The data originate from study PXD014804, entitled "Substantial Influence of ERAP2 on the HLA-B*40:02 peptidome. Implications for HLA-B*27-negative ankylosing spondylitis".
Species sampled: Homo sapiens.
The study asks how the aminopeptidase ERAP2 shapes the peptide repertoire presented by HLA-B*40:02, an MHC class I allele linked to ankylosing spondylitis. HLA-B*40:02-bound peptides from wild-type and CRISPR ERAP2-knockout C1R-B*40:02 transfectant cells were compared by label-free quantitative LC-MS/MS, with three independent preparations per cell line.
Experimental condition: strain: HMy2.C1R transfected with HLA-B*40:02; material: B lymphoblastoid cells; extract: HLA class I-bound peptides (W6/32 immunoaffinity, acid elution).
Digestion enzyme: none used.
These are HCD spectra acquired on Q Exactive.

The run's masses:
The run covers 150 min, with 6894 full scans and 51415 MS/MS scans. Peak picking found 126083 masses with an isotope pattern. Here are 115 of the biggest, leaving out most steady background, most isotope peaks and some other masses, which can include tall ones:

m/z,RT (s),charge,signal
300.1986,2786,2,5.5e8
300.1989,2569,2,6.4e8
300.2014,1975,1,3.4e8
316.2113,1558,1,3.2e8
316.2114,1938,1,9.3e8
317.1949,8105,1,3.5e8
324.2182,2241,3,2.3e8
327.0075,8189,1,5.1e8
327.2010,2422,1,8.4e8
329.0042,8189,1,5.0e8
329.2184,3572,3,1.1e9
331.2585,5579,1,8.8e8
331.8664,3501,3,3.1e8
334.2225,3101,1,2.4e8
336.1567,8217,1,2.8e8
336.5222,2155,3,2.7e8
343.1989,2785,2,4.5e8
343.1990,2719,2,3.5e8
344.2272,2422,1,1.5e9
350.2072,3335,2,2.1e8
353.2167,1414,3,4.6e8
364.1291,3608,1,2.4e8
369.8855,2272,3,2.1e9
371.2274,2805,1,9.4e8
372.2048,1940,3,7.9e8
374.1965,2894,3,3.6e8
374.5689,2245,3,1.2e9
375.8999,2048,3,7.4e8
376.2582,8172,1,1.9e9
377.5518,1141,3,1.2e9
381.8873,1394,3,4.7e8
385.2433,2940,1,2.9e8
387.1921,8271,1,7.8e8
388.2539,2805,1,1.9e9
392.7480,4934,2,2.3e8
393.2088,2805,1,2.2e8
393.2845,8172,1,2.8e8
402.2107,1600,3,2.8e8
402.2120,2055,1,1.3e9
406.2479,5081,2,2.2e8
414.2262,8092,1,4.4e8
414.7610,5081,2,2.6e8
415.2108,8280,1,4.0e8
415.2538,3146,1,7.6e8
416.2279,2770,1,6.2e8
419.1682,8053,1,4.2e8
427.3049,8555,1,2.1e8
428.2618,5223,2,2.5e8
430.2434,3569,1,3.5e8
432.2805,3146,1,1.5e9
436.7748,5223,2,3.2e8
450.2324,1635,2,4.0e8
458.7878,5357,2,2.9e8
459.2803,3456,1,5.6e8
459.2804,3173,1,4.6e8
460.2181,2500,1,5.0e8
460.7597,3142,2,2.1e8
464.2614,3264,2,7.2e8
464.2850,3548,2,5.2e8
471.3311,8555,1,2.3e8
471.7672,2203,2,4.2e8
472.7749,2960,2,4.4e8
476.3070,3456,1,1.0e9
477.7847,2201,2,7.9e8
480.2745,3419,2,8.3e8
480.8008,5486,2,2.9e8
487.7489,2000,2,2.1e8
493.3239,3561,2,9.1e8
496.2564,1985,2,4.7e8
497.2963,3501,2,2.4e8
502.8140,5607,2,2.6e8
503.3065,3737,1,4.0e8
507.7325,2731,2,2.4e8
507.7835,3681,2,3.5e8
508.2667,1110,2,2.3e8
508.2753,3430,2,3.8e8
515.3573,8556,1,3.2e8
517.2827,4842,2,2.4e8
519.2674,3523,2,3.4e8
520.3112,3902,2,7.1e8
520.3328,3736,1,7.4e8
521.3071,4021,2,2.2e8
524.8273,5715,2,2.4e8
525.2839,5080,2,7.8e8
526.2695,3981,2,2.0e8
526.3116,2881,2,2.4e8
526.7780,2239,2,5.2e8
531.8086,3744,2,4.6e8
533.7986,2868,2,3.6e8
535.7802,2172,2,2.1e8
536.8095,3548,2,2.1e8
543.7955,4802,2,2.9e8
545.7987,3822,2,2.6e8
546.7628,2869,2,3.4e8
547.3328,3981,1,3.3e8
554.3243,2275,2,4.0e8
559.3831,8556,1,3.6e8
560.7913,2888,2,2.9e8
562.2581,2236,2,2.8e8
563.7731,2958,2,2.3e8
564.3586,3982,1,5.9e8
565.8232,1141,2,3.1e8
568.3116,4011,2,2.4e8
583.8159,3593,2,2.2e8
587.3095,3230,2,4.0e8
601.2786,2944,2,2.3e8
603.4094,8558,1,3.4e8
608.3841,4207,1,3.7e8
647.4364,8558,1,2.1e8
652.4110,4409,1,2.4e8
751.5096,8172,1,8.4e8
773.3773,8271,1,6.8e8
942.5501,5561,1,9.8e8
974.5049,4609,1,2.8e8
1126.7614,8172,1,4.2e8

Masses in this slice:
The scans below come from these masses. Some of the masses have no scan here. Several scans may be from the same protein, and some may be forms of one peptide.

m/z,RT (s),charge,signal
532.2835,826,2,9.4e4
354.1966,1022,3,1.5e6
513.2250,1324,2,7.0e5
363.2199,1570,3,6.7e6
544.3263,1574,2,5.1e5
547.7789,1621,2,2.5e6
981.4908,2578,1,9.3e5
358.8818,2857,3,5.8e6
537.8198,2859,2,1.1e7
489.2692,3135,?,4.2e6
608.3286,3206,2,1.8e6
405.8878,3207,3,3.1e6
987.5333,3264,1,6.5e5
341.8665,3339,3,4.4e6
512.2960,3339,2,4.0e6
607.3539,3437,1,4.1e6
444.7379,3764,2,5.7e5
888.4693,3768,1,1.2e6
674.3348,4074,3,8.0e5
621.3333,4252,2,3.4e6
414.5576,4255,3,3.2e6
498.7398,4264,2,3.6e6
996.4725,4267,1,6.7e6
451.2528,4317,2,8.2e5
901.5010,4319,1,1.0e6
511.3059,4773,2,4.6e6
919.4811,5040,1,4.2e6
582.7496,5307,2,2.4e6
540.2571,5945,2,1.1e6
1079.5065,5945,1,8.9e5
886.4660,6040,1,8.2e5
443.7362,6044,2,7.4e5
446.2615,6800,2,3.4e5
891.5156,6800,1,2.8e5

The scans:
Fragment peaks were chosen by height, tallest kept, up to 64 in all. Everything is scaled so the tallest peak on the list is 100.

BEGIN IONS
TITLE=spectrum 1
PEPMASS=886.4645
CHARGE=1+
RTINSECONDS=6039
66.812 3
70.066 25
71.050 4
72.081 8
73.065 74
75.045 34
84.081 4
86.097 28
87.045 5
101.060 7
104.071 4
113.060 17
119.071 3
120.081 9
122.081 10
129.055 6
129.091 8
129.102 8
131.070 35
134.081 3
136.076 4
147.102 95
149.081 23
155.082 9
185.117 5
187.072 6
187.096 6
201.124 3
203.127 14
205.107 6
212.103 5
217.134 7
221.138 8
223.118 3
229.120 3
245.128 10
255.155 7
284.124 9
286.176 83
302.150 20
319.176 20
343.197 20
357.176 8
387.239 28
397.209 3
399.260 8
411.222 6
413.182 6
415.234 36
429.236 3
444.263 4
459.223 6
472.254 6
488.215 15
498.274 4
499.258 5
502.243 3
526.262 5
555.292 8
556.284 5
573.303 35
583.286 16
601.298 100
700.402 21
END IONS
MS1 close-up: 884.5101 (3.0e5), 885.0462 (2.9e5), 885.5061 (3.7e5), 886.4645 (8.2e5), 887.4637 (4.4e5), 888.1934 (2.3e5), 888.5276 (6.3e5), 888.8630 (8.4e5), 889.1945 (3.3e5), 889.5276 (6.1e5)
Annotation: imm P (70.066) | imm L/I (86.097) | imm F (120.081) | b_2 (187.072) | b_3 (284.124) | y_3 (286.176) | internal-PFG (302.150) | y_4 (399.260) | b_4-H2O (413.182) | internal-PFGL (415.234) | b_5 (488.215) | a_6 (573.303) | b_6-H2O (583.286) | b_6 (601.298) | y_7 (700.402)
Possible peptides:
1) GEPFGLPGL (0.99)
Protein: Zinc finger protein 48 (ZNF48, Q96MX3)

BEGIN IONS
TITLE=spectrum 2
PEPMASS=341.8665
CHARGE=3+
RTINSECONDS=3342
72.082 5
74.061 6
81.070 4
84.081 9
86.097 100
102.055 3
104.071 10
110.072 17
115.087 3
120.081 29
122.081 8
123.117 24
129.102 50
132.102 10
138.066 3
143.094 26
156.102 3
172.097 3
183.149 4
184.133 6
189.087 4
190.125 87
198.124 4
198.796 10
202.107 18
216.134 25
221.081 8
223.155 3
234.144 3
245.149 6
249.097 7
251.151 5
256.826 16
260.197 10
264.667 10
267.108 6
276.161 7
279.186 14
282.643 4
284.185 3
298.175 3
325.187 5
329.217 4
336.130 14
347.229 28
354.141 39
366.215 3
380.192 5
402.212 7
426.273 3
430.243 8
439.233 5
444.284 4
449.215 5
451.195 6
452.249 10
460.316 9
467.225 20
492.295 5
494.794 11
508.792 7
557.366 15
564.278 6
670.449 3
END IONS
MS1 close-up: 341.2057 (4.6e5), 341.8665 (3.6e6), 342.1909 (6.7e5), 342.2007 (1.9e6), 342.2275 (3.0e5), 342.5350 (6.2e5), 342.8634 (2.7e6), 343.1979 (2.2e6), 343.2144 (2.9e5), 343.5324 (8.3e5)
Annotation: imm K-NH3 (84.081) | imm L/I (86.097) | imm E (102.055) | imm H (110.072) | y_1 (132.102) | a_2 (189.087) | y_2 (260.197) | y_5^2 (279.186) | b_5^2 (282.643) | internal-PLS (298.175) | y_3-H2O (329.217) | b_3-H2O (336.130) | y_3 (347.229) | b_3 (354.141) | internal-EHL (380.192) | internal-PLSK (426.273) | a_4 (439.233) | b_4-H2O (449.215) | y_4 (460.316) | b_4 (467.225) | y_5 (557.366) | b_5 (564.278) | y_6 (670.449)
Possible peptides:
1) SEHLPLSKL (0.99)
Protein: Exosome complex exonuclease RRP44 (DIS3, Q9Y2L1)

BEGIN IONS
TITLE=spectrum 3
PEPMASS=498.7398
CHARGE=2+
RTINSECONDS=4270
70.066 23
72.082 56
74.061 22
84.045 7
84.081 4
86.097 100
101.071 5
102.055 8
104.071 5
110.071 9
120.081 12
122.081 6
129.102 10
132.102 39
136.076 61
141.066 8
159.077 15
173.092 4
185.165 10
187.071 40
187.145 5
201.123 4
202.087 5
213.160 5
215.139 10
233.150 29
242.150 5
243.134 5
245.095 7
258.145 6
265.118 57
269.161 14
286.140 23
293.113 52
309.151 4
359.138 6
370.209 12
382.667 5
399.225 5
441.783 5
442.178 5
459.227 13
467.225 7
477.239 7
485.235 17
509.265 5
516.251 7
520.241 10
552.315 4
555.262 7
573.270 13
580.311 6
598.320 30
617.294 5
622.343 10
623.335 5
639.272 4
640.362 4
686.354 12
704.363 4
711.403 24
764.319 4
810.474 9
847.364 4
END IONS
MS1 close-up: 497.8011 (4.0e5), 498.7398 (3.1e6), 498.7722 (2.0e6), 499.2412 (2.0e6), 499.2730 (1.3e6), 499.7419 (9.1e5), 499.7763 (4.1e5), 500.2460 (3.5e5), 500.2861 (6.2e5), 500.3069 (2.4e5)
Annotation: imm P (70.066) | imm T (74.061) | imm E-H2O (84.045) | imm L/I (86.097) | imm E (102.055) | y_1 (132.102) | imm Y (136.076) | y_2-H2O (215.139) | y_2 (233.150) | internal-EL (243.134) | internal-PM(ox) (245.095) | a_2 (265.118) | b_2 (293.113) | internal-GGPM(ox) (359.138) | y_4-H2O (459.227) | y_4 (477.239) | y_5-H2O (516.251) | b_5 (520.241) | y_6-H2O (573.270) | b_6 (617.294) | y_7-CH4SO (640.362) | y_7-H2O (686.354) | y_7 (704.363) | b_8-H2O (847.364)
Possible peptides:
1) YELGGPM(ox)TL (0.99)
Protein: HLA class II histocompatibility antigen, DP beta 1 chain (HLA-DPB1, P04440)

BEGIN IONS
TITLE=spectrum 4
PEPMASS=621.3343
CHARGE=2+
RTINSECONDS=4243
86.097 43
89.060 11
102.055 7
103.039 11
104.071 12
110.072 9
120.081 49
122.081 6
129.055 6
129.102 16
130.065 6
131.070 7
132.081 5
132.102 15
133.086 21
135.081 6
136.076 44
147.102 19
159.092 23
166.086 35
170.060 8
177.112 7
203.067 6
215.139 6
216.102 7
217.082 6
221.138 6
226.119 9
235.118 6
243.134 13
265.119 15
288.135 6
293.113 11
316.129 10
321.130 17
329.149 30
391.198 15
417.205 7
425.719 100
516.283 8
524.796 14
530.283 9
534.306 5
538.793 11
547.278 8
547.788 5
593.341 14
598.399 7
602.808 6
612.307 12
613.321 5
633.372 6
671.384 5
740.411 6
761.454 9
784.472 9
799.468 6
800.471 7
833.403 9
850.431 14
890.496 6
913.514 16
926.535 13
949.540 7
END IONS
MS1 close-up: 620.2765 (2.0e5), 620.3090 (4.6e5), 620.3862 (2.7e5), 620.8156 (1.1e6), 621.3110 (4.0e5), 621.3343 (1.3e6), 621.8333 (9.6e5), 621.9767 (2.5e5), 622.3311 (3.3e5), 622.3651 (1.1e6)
Annotation: imm L/I (86.097) | imm E (102.055) | imm F (120.081) | imm Y (136.076) | imm W (159.092) | y_1 (166.086) | a_2 (288.135) | b_2 (316.129) | y_2 (329.149) | b_8-NH3^2 (530.283) | b_8^2 (538.793) | b_5 (671.384) | b_6 (784.472) | b_7 (913.514) | y_7 (926.535)
Possible peptides:
1) WEKKVIEYF (0.99)
Protein: Mini-chromosome maintenance complex-binding protein (MCMBP, Q9BTE3)

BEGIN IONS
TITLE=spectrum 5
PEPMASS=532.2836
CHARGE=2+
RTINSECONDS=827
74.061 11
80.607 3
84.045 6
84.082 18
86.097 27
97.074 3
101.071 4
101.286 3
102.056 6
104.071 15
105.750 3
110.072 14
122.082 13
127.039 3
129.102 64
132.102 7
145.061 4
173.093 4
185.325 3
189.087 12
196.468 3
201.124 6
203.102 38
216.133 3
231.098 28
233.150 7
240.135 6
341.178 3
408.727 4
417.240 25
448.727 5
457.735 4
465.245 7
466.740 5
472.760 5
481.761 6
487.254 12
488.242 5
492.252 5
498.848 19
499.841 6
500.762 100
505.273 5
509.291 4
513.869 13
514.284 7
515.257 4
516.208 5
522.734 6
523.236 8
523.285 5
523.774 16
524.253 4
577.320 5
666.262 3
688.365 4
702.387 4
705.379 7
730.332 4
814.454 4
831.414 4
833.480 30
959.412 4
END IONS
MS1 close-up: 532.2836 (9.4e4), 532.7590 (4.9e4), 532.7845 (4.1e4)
Annotation: a_1 (74.061) | imm E-H2O (84.045) | imm K-NH3 (84.082) | imm L/I (86.097) | imm Q (101.071) | imm E (102.056) | y_1 (132.102) | a_2 (203.102) | b_2 (231.098) | y_2 (233.150) | b_3-H2O (341.178) | y_7-NH3^2 (408.727) | y_7^2 (417.240) | b_8-H2O^2 (457.735) | b_8^2 (466.740) | y_8-H2O^2 (472.760) | y_8^2 (481.761) | b_4 (487.254) | precursor-H2O^2 (523.285) | precursor-NH3^2 (523.774) | y_5 (577.320) | y_6 (705.379) | b_7 (831.414) | y_7 (833.480)
Possible peptides:
1) TEKQKESTL (0.99)
Protein: Chromodomain Y-like protein (CDYL, Q9Y232)

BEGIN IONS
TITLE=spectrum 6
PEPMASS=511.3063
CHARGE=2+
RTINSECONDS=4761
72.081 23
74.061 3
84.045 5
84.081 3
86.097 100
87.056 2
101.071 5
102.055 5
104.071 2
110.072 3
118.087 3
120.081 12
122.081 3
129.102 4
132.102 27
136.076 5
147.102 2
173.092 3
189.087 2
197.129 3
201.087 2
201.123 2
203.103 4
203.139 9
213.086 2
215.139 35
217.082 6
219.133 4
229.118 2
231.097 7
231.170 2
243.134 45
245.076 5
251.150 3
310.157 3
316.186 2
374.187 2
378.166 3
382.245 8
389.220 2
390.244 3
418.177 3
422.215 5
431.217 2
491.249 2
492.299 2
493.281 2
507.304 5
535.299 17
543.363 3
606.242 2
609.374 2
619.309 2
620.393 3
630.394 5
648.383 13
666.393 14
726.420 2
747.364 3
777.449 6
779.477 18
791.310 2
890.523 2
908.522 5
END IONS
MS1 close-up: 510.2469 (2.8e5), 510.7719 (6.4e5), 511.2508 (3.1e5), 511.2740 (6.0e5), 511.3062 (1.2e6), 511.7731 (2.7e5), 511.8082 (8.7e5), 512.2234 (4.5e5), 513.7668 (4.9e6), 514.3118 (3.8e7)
Annotation: imm V (72.081) | imm E-H2O (84.045) | imm L/I (86.097) | imm Q (101.071) | imm E (102.055) | imm H (110.072) | y_1 (132.102) | a_2 (215.139) | b_2 (243.134) | internal-HI (251.150) | y_3 (382.245) | b_7^2 (389.220) | y_7^2 (390.244) | internal-GVQH (422.215) | y_4-NH3 (493.281) | y_5 (609.374) | y_6 (666.393) | y_7 (779.477) | y_8 (908.522)
Possible peptides:
1) IEIGVQHIL (0.99)
Protein: S1 RNA-binding domain-containing protein 1 (SRBD1, Q8N5C6)

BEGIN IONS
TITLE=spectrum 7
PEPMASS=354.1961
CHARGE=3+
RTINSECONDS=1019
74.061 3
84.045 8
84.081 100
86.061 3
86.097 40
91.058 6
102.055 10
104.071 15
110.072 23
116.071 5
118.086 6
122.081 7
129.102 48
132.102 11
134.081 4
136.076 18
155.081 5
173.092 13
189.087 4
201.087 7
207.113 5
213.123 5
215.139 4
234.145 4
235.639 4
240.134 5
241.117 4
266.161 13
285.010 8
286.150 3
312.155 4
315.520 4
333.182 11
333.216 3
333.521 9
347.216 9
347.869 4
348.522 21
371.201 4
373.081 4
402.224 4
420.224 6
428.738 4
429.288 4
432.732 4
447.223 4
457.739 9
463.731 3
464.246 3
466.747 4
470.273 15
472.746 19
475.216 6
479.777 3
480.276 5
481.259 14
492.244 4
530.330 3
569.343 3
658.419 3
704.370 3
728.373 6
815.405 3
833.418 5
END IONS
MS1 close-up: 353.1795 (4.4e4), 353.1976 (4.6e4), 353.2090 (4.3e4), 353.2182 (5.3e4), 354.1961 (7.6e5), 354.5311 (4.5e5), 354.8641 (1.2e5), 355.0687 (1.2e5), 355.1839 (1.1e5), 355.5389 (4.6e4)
Annotation: imm E-H2O (84.045) | imm K-NH3 (84.081) | imm E (102.055) | imm H (110.072) | y_1 (118.086) | imm Y (136.076) | y_4^2 (235.639) | b_2-H2O (240.134) | b_2-NH3 (241.117) | b_3-NH3 (312.155) | y_3 (333.216) | precursor-NH3^3 (348.522) | y_7^2 (402.224) | b_7-NH3^2 (420.224) | b_7^2 (428.738) | y_8-H2O^2 (457.739) | y_8^2 (466.747) | y_4 (470.273) | b_4-NH3 (475.216) | b_4 (492.244) | y_5 (569.343) | b_6 (728.373)
Possible peptides:
1) KEAYVHKSV (0.90)
Protein: Protein mago nashi homolog 2 (MAGOHB, Q96A72) (or a close relative)

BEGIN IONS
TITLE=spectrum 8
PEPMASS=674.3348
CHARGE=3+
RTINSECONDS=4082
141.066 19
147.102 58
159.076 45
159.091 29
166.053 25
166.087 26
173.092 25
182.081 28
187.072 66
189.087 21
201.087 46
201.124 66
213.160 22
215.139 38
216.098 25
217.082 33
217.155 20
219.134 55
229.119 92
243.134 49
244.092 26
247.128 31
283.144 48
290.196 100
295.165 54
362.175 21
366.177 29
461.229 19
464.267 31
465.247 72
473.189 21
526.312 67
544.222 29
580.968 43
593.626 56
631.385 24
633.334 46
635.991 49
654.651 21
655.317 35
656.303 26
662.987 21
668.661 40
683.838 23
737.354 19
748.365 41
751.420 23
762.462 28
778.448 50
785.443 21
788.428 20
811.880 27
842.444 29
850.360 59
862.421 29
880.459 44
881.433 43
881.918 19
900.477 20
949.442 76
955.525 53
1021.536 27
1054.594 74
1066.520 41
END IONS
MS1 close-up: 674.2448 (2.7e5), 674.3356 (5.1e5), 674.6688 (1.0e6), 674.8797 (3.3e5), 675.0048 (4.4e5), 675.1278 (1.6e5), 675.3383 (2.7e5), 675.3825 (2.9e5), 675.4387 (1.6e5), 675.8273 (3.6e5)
Annotation: a_2 (215.139) | b_2 (243.134) | y_13^3 (593.626) | y_5 (655.317) | precursor-NH3^3 (668.661) | b_10^2 (683.838) | b_11-H2O^2 (748.365) | y_12^2 (811.880) | b_13-NH3^2 (862.421) | y_13-NH3^2 (881.433)
Possible peptides:
1) LERYIYNREEFARFD (0.60)
Protein: HLA class II histocompatibility antigen, DP beta 1 chain (HLA-DPB1, P04440), if the peptide is right

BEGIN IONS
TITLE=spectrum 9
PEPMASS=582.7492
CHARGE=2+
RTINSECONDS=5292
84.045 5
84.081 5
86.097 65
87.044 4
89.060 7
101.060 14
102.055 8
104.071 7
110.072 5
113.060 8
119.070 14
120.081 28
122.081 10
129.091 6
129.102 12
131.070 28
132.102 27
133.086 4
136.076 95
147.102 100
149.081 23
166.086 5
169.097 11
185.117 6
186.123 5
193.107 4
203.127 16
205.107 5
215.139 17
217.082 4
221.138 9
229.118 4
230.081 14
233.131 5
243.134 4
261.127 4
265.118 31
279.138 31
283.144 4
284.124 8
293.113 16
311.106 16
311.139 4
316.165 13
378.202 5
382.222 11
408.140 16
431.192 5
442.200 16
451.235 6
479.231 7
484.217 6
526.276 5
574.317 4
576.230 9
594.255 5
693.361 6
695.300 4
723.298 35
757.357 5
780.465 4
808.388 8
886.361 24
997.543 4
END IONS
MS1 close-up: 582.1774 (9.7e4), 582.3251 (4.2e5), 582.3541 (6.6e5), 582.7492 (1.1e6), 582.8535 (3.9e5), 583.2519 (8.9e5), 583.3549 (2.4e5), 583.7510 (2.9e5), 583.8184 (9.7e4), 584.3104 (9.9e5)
Annotation: imm E-H2O (84.045) | imm L/I (86.097) | imm E (102.055) | imm F (120.081) | y_1 (132.102) | imm Y (136.076) | internal-PA (169.097) | y_2-CH4SO (215.139) | y_2-H2O (261.127) | a_2 (265.118) | y_2 (279.138) | internal-FY-CO (283.144) | internal-DPA (284.124) | b_2 (293.113) | internal-YM(ox) (311.106) | internal-FY (311.139) | internal-PAF (316.165) | y_3-CH4SO (378.202) | b_3 (408.140) | internal-DPAF (431.192) | y_3 (442.200) | internal-PAFY (479.231) | b_5 (576.230) | y_6-CH4SO (693.361) | a_6 (695.300) | b_6 (723.298) | y_6 (757.357) | y_7-CH4SO (808.388) | b_7 (886.361)
Possible peptides:
1) YEDPAFYM(ox)L (0.99)
Protein: Interleukin-21 receptor (IL21R, Q9HBE5)

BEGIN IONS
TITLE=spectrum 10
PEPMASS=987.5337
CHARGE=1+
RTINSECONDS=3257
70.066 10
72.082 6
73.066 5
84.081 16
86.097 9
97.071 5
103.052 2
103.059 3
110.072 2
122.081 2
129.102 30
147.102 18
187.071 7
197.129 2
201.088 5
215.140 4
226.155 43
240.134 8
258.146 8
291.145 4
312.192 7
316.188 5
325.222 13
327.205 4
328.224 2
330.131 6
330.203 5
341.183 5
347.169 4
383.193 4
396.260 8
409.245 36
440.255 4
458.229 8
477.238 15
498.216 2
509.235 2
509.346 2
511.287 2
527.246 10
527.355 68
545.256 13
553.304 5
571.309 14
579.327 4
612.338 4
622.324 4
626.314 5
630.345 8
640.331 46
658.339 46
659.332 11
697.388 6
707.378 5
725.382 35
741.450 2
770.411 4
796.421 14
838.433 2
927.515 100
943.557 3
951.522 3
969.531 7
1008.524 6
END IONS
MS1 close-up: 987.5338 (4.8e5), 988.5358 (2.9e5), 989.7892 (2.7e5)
Annotation: imm P (70.066) | imm K-NH3 (84.081) | imm L/I (86.097) | b_2 (201.088) | y_2-H2O (215.140) | y_3-H2O (312.192) | b_3 (330.131) | y_3 (330.203) | b_4 (458.229) | b_5-H2O (527.246) | b_5 (545.256) | a_6 (630.345) | b_6-H2O (640.331) | b_6 (658.339) | b_8-H2O (838.433) | precursor-H2O (969.531)
Possible peptides:
1) AEEKSIPTL (0.99)
Protein: Regulator of chromosome condensation (RCC1, P18754)

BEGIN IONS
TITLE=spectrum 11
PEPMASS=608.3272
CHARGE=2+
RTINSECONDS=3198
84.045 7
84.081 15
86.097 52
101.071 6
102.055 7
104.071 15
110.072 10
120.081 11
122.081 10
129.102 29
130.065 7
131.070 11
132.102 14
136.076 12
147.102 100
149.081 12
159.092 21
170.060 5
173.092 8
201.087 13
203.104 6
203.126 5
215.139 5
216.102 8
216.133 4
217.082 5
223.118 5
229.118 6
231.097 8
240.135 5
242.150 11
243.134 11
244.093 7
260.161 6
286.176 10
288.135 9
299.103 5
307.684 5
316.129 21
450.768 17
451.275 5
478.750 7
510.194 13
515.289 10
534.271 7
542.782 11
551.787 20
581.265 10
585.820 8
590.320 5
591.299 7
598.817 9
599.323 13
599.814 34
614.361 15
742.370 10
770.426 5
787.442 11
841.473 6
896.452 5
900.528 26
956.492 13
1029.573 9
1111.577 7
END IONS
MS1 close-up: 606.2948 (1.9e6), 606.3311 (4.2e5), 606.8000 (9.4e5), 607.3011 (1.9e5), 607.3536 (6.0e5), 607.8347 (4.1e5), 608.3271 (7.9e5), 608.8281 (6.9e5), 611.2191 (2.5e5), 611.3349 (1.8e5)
Annotation: imm E-H2O (84.045) | imm K-NH3 (84.081) | imm L/I (86.097) | imm Q (101.071) | imm E (102.055) | y_1 (132.102) | imm W (159.092) | y_2-H2O (242.150) | y_2-NH3 (243.134) | y_2 (260.161) | a_2 (288.135) | b_2 (316.129) | y_7^2 (450.768) | b_7^2 (478.750) | y_8^2 (515.289) | b_8-NH3^2 (534.271) | b_8^2 (542.782) | precursor-H2O^2 (599.323) | precursor-NH3^2 (599.814) | y_6-NH3 (770.426) | y_6 (787.442) | b_6 (841.473) | y_7 (900.528) | b_7 (956.492) | y_8 (1029.573)
Possible peptides:
1) WELQRKDQL (0.99)
Protein: WD repeat-containing protein 18 (WDR18, Q9BV38)

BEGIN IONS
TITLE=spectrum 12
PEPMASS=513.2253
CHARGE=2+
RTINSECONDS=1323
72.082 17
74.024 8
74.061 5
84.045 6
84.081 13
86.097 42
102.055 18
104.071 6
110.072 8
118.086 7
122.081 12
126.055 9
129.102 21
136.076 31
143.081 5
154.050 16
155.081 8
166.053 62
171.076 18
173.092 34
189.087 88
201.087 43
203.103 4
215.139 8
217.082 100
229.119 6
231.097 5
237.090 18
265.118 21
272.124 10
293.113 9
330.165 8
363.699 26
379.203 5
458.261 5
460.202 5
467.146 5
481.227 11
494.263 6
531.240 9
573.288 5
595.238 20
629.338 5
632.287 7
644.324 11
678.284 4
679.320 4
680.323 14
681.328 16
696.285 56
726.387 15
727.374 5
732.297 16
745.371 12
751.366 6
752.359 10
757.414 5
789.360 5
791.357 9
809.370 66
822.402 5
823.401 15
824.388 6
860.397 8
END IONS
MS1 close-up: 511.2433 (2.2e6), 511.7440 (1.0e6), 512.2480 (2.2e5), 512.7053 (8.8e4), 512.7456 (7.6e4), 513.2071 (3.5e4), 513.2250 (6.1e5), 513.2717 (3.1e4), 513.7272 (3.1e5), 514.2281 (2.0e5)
Annotation: imm T (74.061) | imm E-H2O (84.045) | imm K-NH3 (84.081) | imm L/I (86.097) | imm E (102.055) | y_1 (166.053) | y_2-CH4SO (173.092) | a_2 (189.087) | internal-LT (215.139) | b_2 (217.082) | y_2 (237.090) | b_3 (330.165) | internal-LTKD (458.261) | internal-TKDD (460.202) | y_4 (467.146) | precursor-CH4SO^2 (481.227) | y_5-CH4SO (531.240) | y_5 (595.238) | y_6-CH4SO (632.287) | y_6 (696.285) | y_7-CH4SO (745.371) | b_7 (789.360) | y_7-H2O (791.357) | y_7 (809.370) | b_8 (860.397)
Possible peptides:
1) SELTKDDAM(ox) (0.99)
Protein: Protein diaphanous homolog 1 (DIAPH1, O60610)

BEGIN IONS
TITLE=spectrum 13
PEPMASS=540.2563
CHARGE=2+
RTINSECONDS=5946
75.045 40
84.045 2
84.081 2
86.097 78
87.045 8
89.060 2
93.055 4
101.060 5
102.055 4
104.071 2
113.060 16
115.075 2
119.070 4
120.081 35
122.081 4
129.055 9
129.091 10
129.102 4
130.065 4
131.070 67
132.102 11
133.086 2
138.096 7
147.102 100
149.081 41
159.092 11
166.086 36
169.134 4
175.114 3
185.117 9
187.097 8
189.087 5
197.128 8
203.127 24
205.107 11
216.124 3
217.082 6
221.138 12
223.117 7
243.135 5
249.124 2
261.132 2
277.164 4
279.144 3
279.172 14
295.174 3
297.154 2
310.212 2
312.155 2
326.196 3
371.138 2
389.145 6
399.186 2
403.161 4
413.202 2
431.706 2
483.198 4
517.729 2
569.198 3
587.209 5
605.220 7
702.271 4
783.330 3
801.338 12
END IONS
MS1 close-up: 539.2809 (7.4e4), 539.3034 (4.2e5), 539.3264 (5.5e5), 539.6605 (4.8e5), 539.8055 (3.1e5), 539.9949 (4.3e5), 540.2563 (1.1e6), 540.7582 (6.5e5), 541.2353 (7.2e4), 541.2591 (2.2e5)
Annotation: imm E-H2O (84.045) | imm L/I (86.097) | imm E (102.055) | imm F (120.081) | imm W (159.092) | y_1 (166.086) | a_2 (189.087) | b_2 (217.082) | y_2 (279.172) | internal-PVI (310.212) | internal-DPV (312.155) | internal-WSD (389.145) | internal-SDPV (399.186) | b_3 (403.161) | b_5-H2O (587.209) | b_5 (605.220) | b_6 (702.271) | b_7-H2O (783.330) | b_7 (801.338)
Possible peptides:
1) SEWSDPVIF (0.99)
Protein: Interleukin-21 receptor (IL21R, Q9HBE5)

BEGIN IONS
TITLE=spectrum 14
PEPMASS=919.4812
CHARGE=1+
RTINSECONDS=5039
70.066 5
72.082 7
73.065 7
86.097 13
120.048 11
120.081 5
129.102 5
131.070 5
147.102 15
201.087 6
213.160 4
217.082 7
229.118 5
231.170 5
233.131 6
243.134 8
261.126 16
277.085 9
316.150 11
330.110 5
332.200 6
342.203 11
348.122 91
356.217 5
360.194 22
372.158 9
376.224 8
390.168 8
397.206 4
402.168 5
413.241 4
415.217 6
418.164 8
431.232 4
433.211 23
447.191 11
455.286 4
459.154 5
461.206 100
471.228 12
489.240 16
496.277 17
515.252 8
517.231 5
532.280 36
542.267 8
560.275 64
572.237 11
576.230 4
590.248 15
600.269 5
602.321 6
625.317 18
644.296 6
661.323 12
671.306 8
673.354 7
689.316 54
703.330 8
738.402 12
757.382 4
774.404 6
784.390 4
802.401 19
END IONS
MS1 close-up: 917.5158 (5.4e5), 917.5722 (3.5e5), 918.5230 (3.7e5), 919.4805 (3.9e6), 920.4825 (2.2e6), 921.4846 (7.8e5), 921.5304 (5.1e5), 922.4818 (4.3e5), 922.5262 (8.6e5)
Annotation: imm V (72.082) | imm L/I (86.097) | b_2 (201.087) | y_2-H2O (213.160) | internal-VE (229.118) | y_2 (231.170) | internal-M(ox)L-CO (233.131) | internal-EL (243.134) | internal-M(ox)L (261.126) | internal-EM(ox) (277.085) | y_3-H2O (342.203) | b_3 (348.122) | internal-M(ox)LV (360.194) | internal-EM(ox)L-H2O (372.158) | internal-EM(ox)L (390.168) | b_4-CH4SO (397.206) | a_4 (433.211) | internal-LVEL (455.286) | b_4 (461.206) | internal-EM(ox)LV (489.240) | b_5-CH4SO (496.277) | a_5 (532.280) | b_5-H2O (542.267) | b_5 (560.275) | b_6-CH4SO (625.317) | a_6 (661.323) | b_6-H2O (671.306) | b_6 (689.316) | b_7-CH4SO (738.402) | a_7 (774.404) | b_7-H2O (784.390) | b_7 (802.401)
Possible peptides:
1) AEM(ox)LVELV (0.65)
2) SMEIEVLV (0.30)
More than one sequence is compatible with the scan.
Protein: MORF4 family-associated protein 1-like 1 (MRFAP1L1, Q96HT8) (or a close relative), if the peptide is right

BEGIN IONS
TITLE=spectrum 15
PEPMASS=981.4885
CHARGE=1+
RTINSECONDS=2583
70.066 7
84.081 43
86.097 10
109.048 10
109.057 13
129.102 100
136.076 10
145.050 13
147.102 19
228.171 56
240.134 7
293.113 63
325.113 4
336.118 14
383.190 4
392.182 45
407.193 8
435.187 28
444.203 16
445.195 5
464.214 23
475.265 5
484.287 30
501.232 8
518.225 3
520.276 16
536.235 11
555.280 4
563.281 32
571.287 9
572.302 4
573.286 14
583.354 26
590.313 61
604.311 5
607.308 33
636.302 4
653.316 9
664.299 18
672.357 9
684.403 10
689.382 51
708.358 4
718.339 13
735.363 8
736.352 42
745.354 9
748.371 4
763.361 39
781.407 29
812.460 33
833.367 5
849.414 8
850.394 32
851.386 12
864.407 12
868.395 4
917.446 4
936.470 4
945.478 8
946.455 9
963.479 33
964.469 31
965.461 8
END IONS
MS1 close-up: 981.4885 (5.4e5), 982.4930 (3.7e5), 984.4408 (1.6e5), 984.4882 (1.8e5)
Annotation: imm K-NH3 (84.081) | imm L/I (86.097) | imm Y (136.076) | internal-VK (228.171) | b_2 (293.113) | b_3 (392.182) | y_4-NH3 (445.195) | b_4 (520.276) | y_5-H2O (572.302) | y_5-NH3 (573.286) | y_5 (590.313) | b_5 (607.308) | y_6-NH3 (672.357) | y_6 (689.382) | a_6 (708.358) | b_6-H2O (718.339) | b_6 (736.352) | b_7-NH3 (833.367) | b_7 (850.394) | precursor-H2O (963.479) | precursor-NH3 (964.469)
Possible peptides:
1) YEVKSENL (0.99)
Protein: Replication protein A 70 kDa DNA-binding subunit (RPA1, P27694)

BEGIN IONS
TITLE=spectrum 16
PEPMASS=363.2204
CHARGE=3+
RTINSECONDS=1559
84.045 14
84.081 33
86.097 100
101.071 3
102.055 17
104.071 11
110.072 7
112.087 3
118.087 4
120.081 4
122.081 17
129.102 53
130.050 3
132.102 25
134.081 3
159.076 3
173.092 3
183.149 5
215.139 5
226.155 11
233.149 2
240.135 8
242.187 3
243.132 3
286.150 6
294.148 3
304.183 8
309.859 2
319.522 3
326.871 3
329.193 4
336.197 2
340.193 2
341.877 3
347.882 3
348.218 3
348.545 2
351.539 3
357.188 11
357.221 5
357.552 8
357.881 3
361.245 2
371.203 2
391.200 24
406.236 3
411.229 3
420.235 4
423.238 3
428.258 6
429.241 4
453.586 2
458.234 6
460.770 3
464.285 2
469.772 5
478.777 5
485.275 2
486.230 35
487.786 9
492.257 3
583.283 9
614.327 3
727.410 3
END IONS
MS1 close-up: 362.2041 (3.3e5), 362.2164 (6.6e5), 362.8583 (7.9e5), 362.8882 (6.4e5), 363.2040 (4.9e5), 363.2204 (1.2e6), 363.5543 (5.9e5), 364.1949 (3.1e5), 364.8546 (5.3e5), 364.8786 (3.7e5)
Annotation: imm E-H2O (84.045) | imm K-NH3 (84.081) | imm L/I (86.097) | imm E (102.055) | imm R-NH3 (112.087) | y_1 (132.102) | y_2-H2O (215.139) | y_2 (233.149) | internal-KI (242.187) | b_2 (286.150) | a_3 (329.193) | b_3 (357.188) | precursor-H2O^3 (357.221) | y_3 (361.245) | b_7^2 (428.258) | a_4 (458.234) | b_8-H2O^2 (469.772) | b_8^2 (478.777) | b_4 (486.230) | b_5 (614.327) | b_6 (727.410)
Possible peptides:
1) REAEKIKTL (0.99)
Protein: S1 RNA-binding domain-containing protein 1 (SRBD1, Q8N5C6)

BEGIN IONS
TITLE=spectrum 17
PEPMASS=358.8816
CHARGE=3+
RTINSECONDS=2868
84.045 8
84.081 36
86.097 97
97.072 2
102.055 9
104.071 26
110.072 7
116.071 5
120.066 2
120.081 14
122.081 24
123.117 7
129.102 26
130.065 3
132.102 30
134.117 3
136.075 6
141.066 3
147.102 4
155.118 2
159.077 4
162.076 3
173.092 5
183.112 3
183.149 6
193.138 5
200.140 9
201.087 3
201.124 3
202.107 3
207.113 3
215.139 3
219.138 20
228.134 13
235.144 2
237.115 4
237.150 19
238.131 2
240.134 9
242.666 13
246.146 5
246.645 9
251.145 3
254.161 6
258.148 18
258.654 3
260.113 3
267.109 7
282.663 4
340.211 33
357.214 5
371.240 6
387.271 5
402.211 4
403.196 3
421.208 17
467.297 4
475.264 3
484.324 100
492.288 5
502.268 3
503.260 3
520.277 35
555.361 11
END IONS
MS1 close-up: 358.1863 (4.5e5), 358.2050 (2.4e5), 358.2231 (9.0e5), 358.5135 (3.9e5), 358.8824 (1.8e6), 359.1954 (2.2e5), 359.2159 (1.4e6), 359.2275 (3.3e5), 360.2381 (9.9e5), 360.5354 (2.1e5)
Annotation: imm E-H2O (84.045) | imm K-NH3 (84.081) | imm L/I (86.097) | imm E (102.055) | y_1 (132.102) | imm Y (136.075) | b_2-H2O (240.134) | y_4^2 (242.666) | internal-PR (254.161) | b_2 (258.148) | y_3 (387.271) | b_3-H2O (403.196) | b_3 (421.208) | y_4-NH3 (467.297) | y_4 (484.324) | b_4-H2O (502.268) | b_4 (520.277) | y_5 (555.361)
Possible peptides:
1) KEYVAPRVL (0.99)
Protein: Importin-8 (IPO8, O15397)

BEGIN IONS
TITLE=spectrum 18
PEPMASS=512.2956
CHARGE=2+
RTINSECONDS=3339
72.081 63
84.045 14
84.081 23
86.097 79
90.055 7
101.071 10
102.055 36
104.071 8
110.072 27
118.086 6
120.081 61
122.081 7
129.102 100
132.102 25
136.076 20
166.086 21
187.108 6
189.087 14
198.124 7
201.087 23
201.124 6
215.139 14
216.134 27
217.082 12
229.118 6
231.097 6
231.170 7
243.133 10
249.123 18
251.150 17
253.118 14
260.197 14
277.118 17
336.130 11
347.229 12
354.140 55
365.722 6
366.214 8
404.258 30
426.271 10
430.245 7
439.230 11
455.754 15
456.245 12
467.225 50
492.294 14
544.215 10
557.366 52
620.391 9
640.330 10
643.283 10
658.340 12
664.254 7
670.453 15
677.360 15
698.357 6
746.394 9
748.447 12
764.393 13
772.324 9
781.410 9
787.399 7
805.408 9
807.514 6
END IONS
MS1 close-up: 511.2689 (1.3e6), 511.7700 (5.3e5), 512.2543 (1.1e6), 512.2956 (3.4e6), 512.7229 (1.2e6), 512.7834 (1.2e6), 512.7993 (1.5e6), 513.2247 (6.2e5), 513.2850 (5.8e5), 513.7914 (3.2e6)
Same neutral mass as scan 2, at another charge and at about the same time. Recurring here: that scan's b_3, b_4, y_1, y_2, y_3, y_5 and y_6.
Annotation: imm E-H2O (84.045) | imm K-NH3 (84.081) | imm L/I (86.097) | imm E (102.055) | imm H (110.072) | y_1 (132.102) | a_2 (189.087) | b_2 (217.082) | y_2 (260.197) | b_3-H2O (336.130) | y_3 (347.229) | b_3 (354.140) | y_7^2 (404.258) | internal-PLSK (426.271) | a_4 (439.230) | b_4 (467.225) | y_5 (557.366) | y_6 (670.453) | b_6 (677.360) | b_7 (764.393) | y_7 (807.514)
Possible peptides:
1) SEHLPLSKL (0.99)
Protein: Exosome complex exonuclease RRP44 (DIS3, Q9Y2L1)

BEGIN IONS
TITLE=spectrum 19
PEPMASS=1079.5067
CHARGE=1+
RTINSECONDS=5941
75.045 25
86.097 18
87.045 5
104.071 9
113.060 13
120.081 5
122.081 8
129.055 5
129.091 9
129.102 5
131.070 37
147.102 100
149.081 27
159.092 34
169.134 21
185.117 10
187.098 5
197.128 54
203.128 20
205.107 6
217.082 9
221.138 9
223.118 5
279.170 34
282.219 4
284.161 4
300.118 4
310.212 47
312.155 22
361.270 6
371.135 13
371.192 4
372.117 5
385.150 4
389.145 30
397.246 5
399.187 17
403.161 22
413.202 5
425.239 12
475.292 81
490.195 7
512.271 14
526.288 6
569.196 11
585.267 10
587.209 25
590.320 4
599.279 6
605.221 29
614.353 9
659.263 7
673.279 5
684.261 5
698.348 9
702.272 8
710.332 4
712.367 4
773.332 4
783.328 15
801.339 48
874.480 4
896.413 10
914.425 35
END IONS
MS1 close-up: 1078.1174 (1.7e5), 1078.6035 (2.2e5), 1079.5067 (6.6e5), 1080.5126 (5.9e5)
Same neutral mass as scan 13, in a different charge state and at about the same time. Shared peaks include that scan's b_2, b_3, b_5, b_6, b_7 and y_2.
Annotation: imm L/I (86.097) | imm F (120.081) | imm W (159.092) | b_2 (217.082) | y_2 (279.170) | internal-SDP (300.118) | internal-PVI (310.212) | internal-DPV (312.155) | internal-WSD-H2O (371.135) | internal-WSD (389.145) | internal-SDPV (399.187) | b_3 (403.161) | internal-DPVI (425.239) | y_4 (475.292) | b_4 (490.195) | b_5-H2O (587.209) | y_5 (590.320) | b_5 (605.221) | b_6-H2O (684.261) | b_6 (702.272) | b_7-H2O (783.328) | b_7 (801.339) | b_8-H2O (896.413) | b_8 (914.425)
Possible peptides:
1) SEWSDPVIF (0.99)
Protein: Interleukin-21 receptor (IL21R, Q9HBE5)

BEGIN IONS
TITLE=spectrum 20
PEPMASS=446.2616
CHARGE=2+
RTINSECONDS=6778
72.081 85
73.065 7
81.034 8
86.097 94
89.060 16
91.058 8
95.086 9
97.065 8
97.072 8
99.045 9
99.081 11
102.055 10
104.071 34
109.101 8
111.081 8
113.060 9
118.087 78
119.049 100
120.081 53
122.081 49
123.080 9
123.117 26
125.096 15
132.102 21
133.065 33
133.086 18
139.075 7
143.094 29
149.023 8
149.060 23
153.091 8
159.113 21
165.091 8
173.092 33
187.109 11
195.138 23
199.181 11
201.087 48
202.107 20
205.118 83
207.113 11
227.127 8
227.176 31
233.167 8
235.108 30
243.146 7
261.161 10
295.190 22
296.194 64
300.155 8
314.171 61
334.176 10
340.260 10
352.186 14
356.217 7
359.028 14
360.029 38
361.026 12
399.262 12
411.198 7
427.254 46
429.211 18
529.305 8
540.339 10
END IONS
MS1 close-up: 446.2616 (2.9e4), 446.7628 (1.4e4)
Annotation: imm V (72.081) | imm L/I (86.097) | imm E (102.055) | y_1 (118.087) | imm F (120.081) | a_2 (173.092) | y_2-H2O (187.109) | internal-LL-CO (199.181) | b_2 (201.087) | y_2 (205.118) | internal-FS-CO (207.113) | internal-LL (227.176) | internal-FS (235.108) | internal-IF (261.161) | b_3 (314.171) | y_3-H2O (334.176) | internal-LLI (340.260) | y_3 (352.186) | internal-ELL (356.217) | a_4 (399.262) | b_4 (427.254) | b_5 (540.339)
Possible peptides:
1) AELLIFSV (0.95)
Protein: Reticulon-3 (RTN3, O95197)

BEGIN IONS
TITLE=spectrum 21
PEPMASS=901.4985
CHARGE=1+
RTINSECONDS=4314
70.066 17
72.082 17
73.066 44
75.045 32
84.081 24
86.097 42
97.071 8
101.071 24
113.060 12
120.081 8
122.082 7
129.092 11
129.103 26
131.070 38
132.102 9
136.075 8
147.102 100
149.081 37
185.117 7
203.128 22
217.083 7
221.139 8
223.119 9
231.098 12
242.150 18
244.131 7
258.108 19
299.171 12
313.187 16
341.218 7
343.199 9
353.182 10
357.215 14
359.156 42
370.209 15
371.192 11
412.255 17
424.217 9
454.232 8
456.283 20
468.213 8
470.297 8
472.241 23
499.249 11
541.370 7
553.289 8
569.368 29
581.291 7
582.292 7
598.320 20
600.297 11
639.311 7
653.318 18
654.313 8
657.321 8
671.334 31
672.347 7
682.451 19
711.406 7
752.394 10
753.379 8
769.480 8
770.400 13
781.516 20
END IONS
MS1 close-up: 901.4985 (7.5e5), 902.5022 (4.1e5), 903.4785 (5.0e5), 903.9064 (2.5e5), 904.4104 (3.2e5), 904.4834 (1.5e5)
Annotation: imm V (72.082) | imm L/I (86.097) | imm Q (101.071) | y_1 (132.102) | b_2 (231.098) | internal-QAV (299.171) | internal-LQA (313.187) | internal-EQL-H2O (353.182) | b_3 (359.156) | internal-QLQ (370.209) | internal-EQL (371.192) | y_4-H2O (412.255) | b_4-H2O (454.232) | b_4 (472.241) | internal-EQLQ (499.249) | b_5-H2O (582.292) | b_5 (600.297) | b_6-H2O (653.318) | b_6-NH3 (654.313) | b_6 (671.334) | b_7-H2O (752.394) | b_7-NH3 (753.379) | b_7 (770.400)
Possible peptides:
1) TEQLQAVL (0.95)
Protein: WD repeat-containing protein 18 (WDR18, Q9BV38)

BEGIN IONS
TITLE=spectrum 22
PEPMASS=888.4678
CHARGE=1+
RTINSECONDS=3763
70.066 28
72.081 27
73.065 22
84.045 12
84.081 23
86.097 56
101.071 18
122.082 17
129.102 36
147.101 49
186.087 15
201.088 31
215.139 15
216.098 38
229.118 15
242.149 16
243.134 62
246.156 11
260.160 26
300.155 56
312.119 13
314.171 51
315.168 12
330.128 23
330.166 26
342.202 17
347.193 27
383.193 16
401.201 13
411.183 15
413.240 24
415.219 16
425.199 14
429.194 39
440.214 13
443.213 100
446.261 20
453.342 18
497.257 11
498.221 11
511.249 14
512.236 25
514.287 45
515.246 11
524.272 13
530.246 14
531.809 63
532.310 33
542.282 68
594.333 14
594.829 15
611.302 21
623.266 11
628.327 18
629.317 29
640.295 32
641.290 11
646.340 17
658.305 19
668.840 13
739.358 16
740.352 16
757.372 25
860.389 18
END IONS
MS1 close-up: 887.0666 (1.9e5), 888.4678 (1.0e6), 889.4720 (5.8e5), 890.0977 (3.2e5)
Annotation: imm V (72.081) | imm E-H2O (84.045) | imm L/I (86.097) | imm Q (101.071) | a_2 (215.139) | y_2-H2O (242.149) | b_2 (243.134) | y_2 (260.160) | internal-AEV (300.155) | internal-EAE-H2O (312.119) | b_3 (314.171) | internal-VSQ (315.168) | internal-EAE (330.128) | y_3 (347.193) | a_4 (415.219) | b_4-H2O (425.199) | internal-EAEV (429.194) | b_4 (443.213) | y_4 (446.261) | a_5 (514.287) | b_5-H2O (524.272) | b_5 (542.282) | b_6-H2O (611.302) | y_6-H2O (628.327) | b_6 (629.317) | y_6 (646.340) | b_7-H2O (739.358) | b_7-NH3 (740.352) | b_7 (757.372)
Possible peptides:
1) LEAEVSQL (0.90)
2) VDDLVSQL (0.10)
More than one sequence is compatible with the scan.
Protein: Protein diaphanous homolog 1 (DIAPH1, O60610)

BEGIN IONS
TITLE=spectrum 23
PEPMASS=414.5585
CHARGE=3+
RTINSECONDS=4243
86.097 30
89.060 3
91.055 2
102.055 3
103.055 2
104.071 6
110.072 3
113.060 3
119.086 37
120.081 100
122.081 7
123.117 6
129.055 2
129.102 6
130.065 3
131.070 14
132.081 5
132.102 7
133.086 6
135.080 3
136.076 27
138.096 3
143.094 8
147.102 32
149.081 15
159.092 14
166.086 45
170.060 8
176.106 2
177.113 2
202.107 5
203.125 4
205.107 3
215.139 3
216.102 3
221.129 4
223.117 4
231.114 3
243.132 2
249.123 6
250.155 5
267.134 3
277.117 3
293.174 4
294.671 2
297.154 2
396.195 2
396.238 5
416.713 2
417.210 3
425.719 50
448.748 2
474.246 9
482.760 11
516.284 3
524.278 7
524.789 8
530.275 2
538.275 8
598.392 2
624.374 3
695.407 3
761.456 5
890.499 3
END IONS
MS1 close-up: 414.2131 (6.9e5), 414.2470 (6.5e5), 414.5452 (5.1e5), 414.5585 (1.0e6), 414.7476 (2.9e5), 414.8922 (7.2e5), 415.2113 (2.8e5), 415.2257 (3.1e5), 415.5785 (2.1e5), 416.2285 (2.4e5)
Annotation: imm L/I (86.097) | imm E (102.055) | imm F (120.081) | imm Y (136.076) | imm W (159.092) | y_1 (166.086) | b_7-NH3^2 (448.748) | b_8-NH3^2 (530.275)
Possible peptides:
1) WEKKVIEYF (0.45)
Protein: Mini-chromosome maintenance complex-binding protein (MCMBP, Q9BTE3), if the peptide is right

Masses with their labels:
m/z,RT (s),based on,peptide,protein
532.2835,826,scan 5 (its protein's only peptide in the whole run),TEKQKESTL,CDYL (rests on one peptide)
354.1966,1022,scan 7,KEAYVHKSV,MAGOHB (or a close relative)
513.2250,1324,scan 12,SELTKDDAM(ox),DIAPH1
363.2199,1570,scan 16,REAEKIKTL,SRBD1
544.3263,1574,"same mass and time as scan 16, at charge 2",REAEKIKTL,SRBD1
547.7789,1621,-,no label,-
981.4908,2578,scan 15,YEVKSENL,RPA1
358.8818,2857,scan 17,KEYVAPRVL,IPO8
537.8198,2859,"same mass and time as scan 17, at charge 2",KEYVAPRVL,IPO8
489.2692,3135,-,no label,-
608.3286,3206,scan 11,WELQRKDQL,WDR18
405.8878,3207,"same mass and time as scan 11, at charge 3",WELQRKDQL,WDR18
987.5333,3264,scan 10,AEEKSIPTL,RCC1
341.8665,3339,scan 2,SEHLPLSKL,DIS3
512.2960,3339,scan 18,SEHLPLSKL,DIS3
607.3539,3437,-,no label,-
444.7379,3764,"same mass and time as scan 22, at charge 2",LEAEVSQL,DIAPH1
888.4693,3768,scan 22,LEAEVSQL,DIAPH1
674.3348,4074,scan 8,LERYIYNREEFARFD (uncertain),"HLA-DPB1, if the peptide is right"
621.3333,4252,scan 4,WEKKVIEYF,MCMBP
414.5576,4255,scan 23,WEKKVIEYF (only a guess),"MCMBP, if the peptide is right"
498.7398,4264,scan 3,YELGGPM(ox)TL,HLA-DPB1
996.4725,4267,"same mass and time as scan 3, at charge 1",YELGGPM(ox)TL,HLA-DPB1
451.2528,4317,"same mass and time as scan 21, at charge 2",TEQLQAVL,WDR18
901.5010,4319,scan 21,TEQLQAVL,WDR18
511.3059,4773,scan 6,IEIGVQHIL,SRBD1
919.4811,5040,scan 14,AEM(ox)LVELV (uncertain),"MRFAP1L1 (or a close relative), if the peptide is right"
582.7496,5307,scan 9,YEDPAFYM(ox)L,IL21R
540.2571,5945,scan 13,SEWSDPVIF,IL21R
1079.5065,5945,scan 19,SEWSDPVIF,IL21R
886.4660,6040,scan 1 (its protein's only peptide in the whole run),GEPFGLPGL,ZNF48 (rests on one peptide)
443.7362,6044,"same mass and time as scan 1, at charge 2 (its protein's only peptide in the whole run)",GEPFGLPGL,ZNF48 (rests on one peptide)
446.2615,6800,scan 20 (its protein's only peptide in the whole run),AELLIFSV,RTN3 (rests on one peptide)
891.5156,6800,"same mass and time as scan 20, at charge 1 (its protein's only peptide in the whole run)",AELLIFSV,RTN3 (rests on one peptide)

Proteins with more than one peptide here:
- Scans 6 and 16: 2 peptides of S1 RNA-binding domain-containing protein 1 (SRBD1, Q8N5C6). These scans cover residues 365-373 and 576-584 of its 995 residues.
- Scans 9, 13 and 19: 2 peptides of Interleukin-21 receptor (IL21R, Q9HBE5). These scans cover residues 142-150 and 215-223 of its 538 residues.
- Scans 11 and 21: 2 peptides of WD repeat-containing protein 18 (WDR18, Q9BV38). These scans cover residues 65-73 and 376-383 of its 432 residues.
- Scans 12 and 22: 2 peptides of Protein diaphanous homolog 1 (DIAPH1, O60610). These scans cover residues 537-544 and 1235-1243 of its 1272 residues.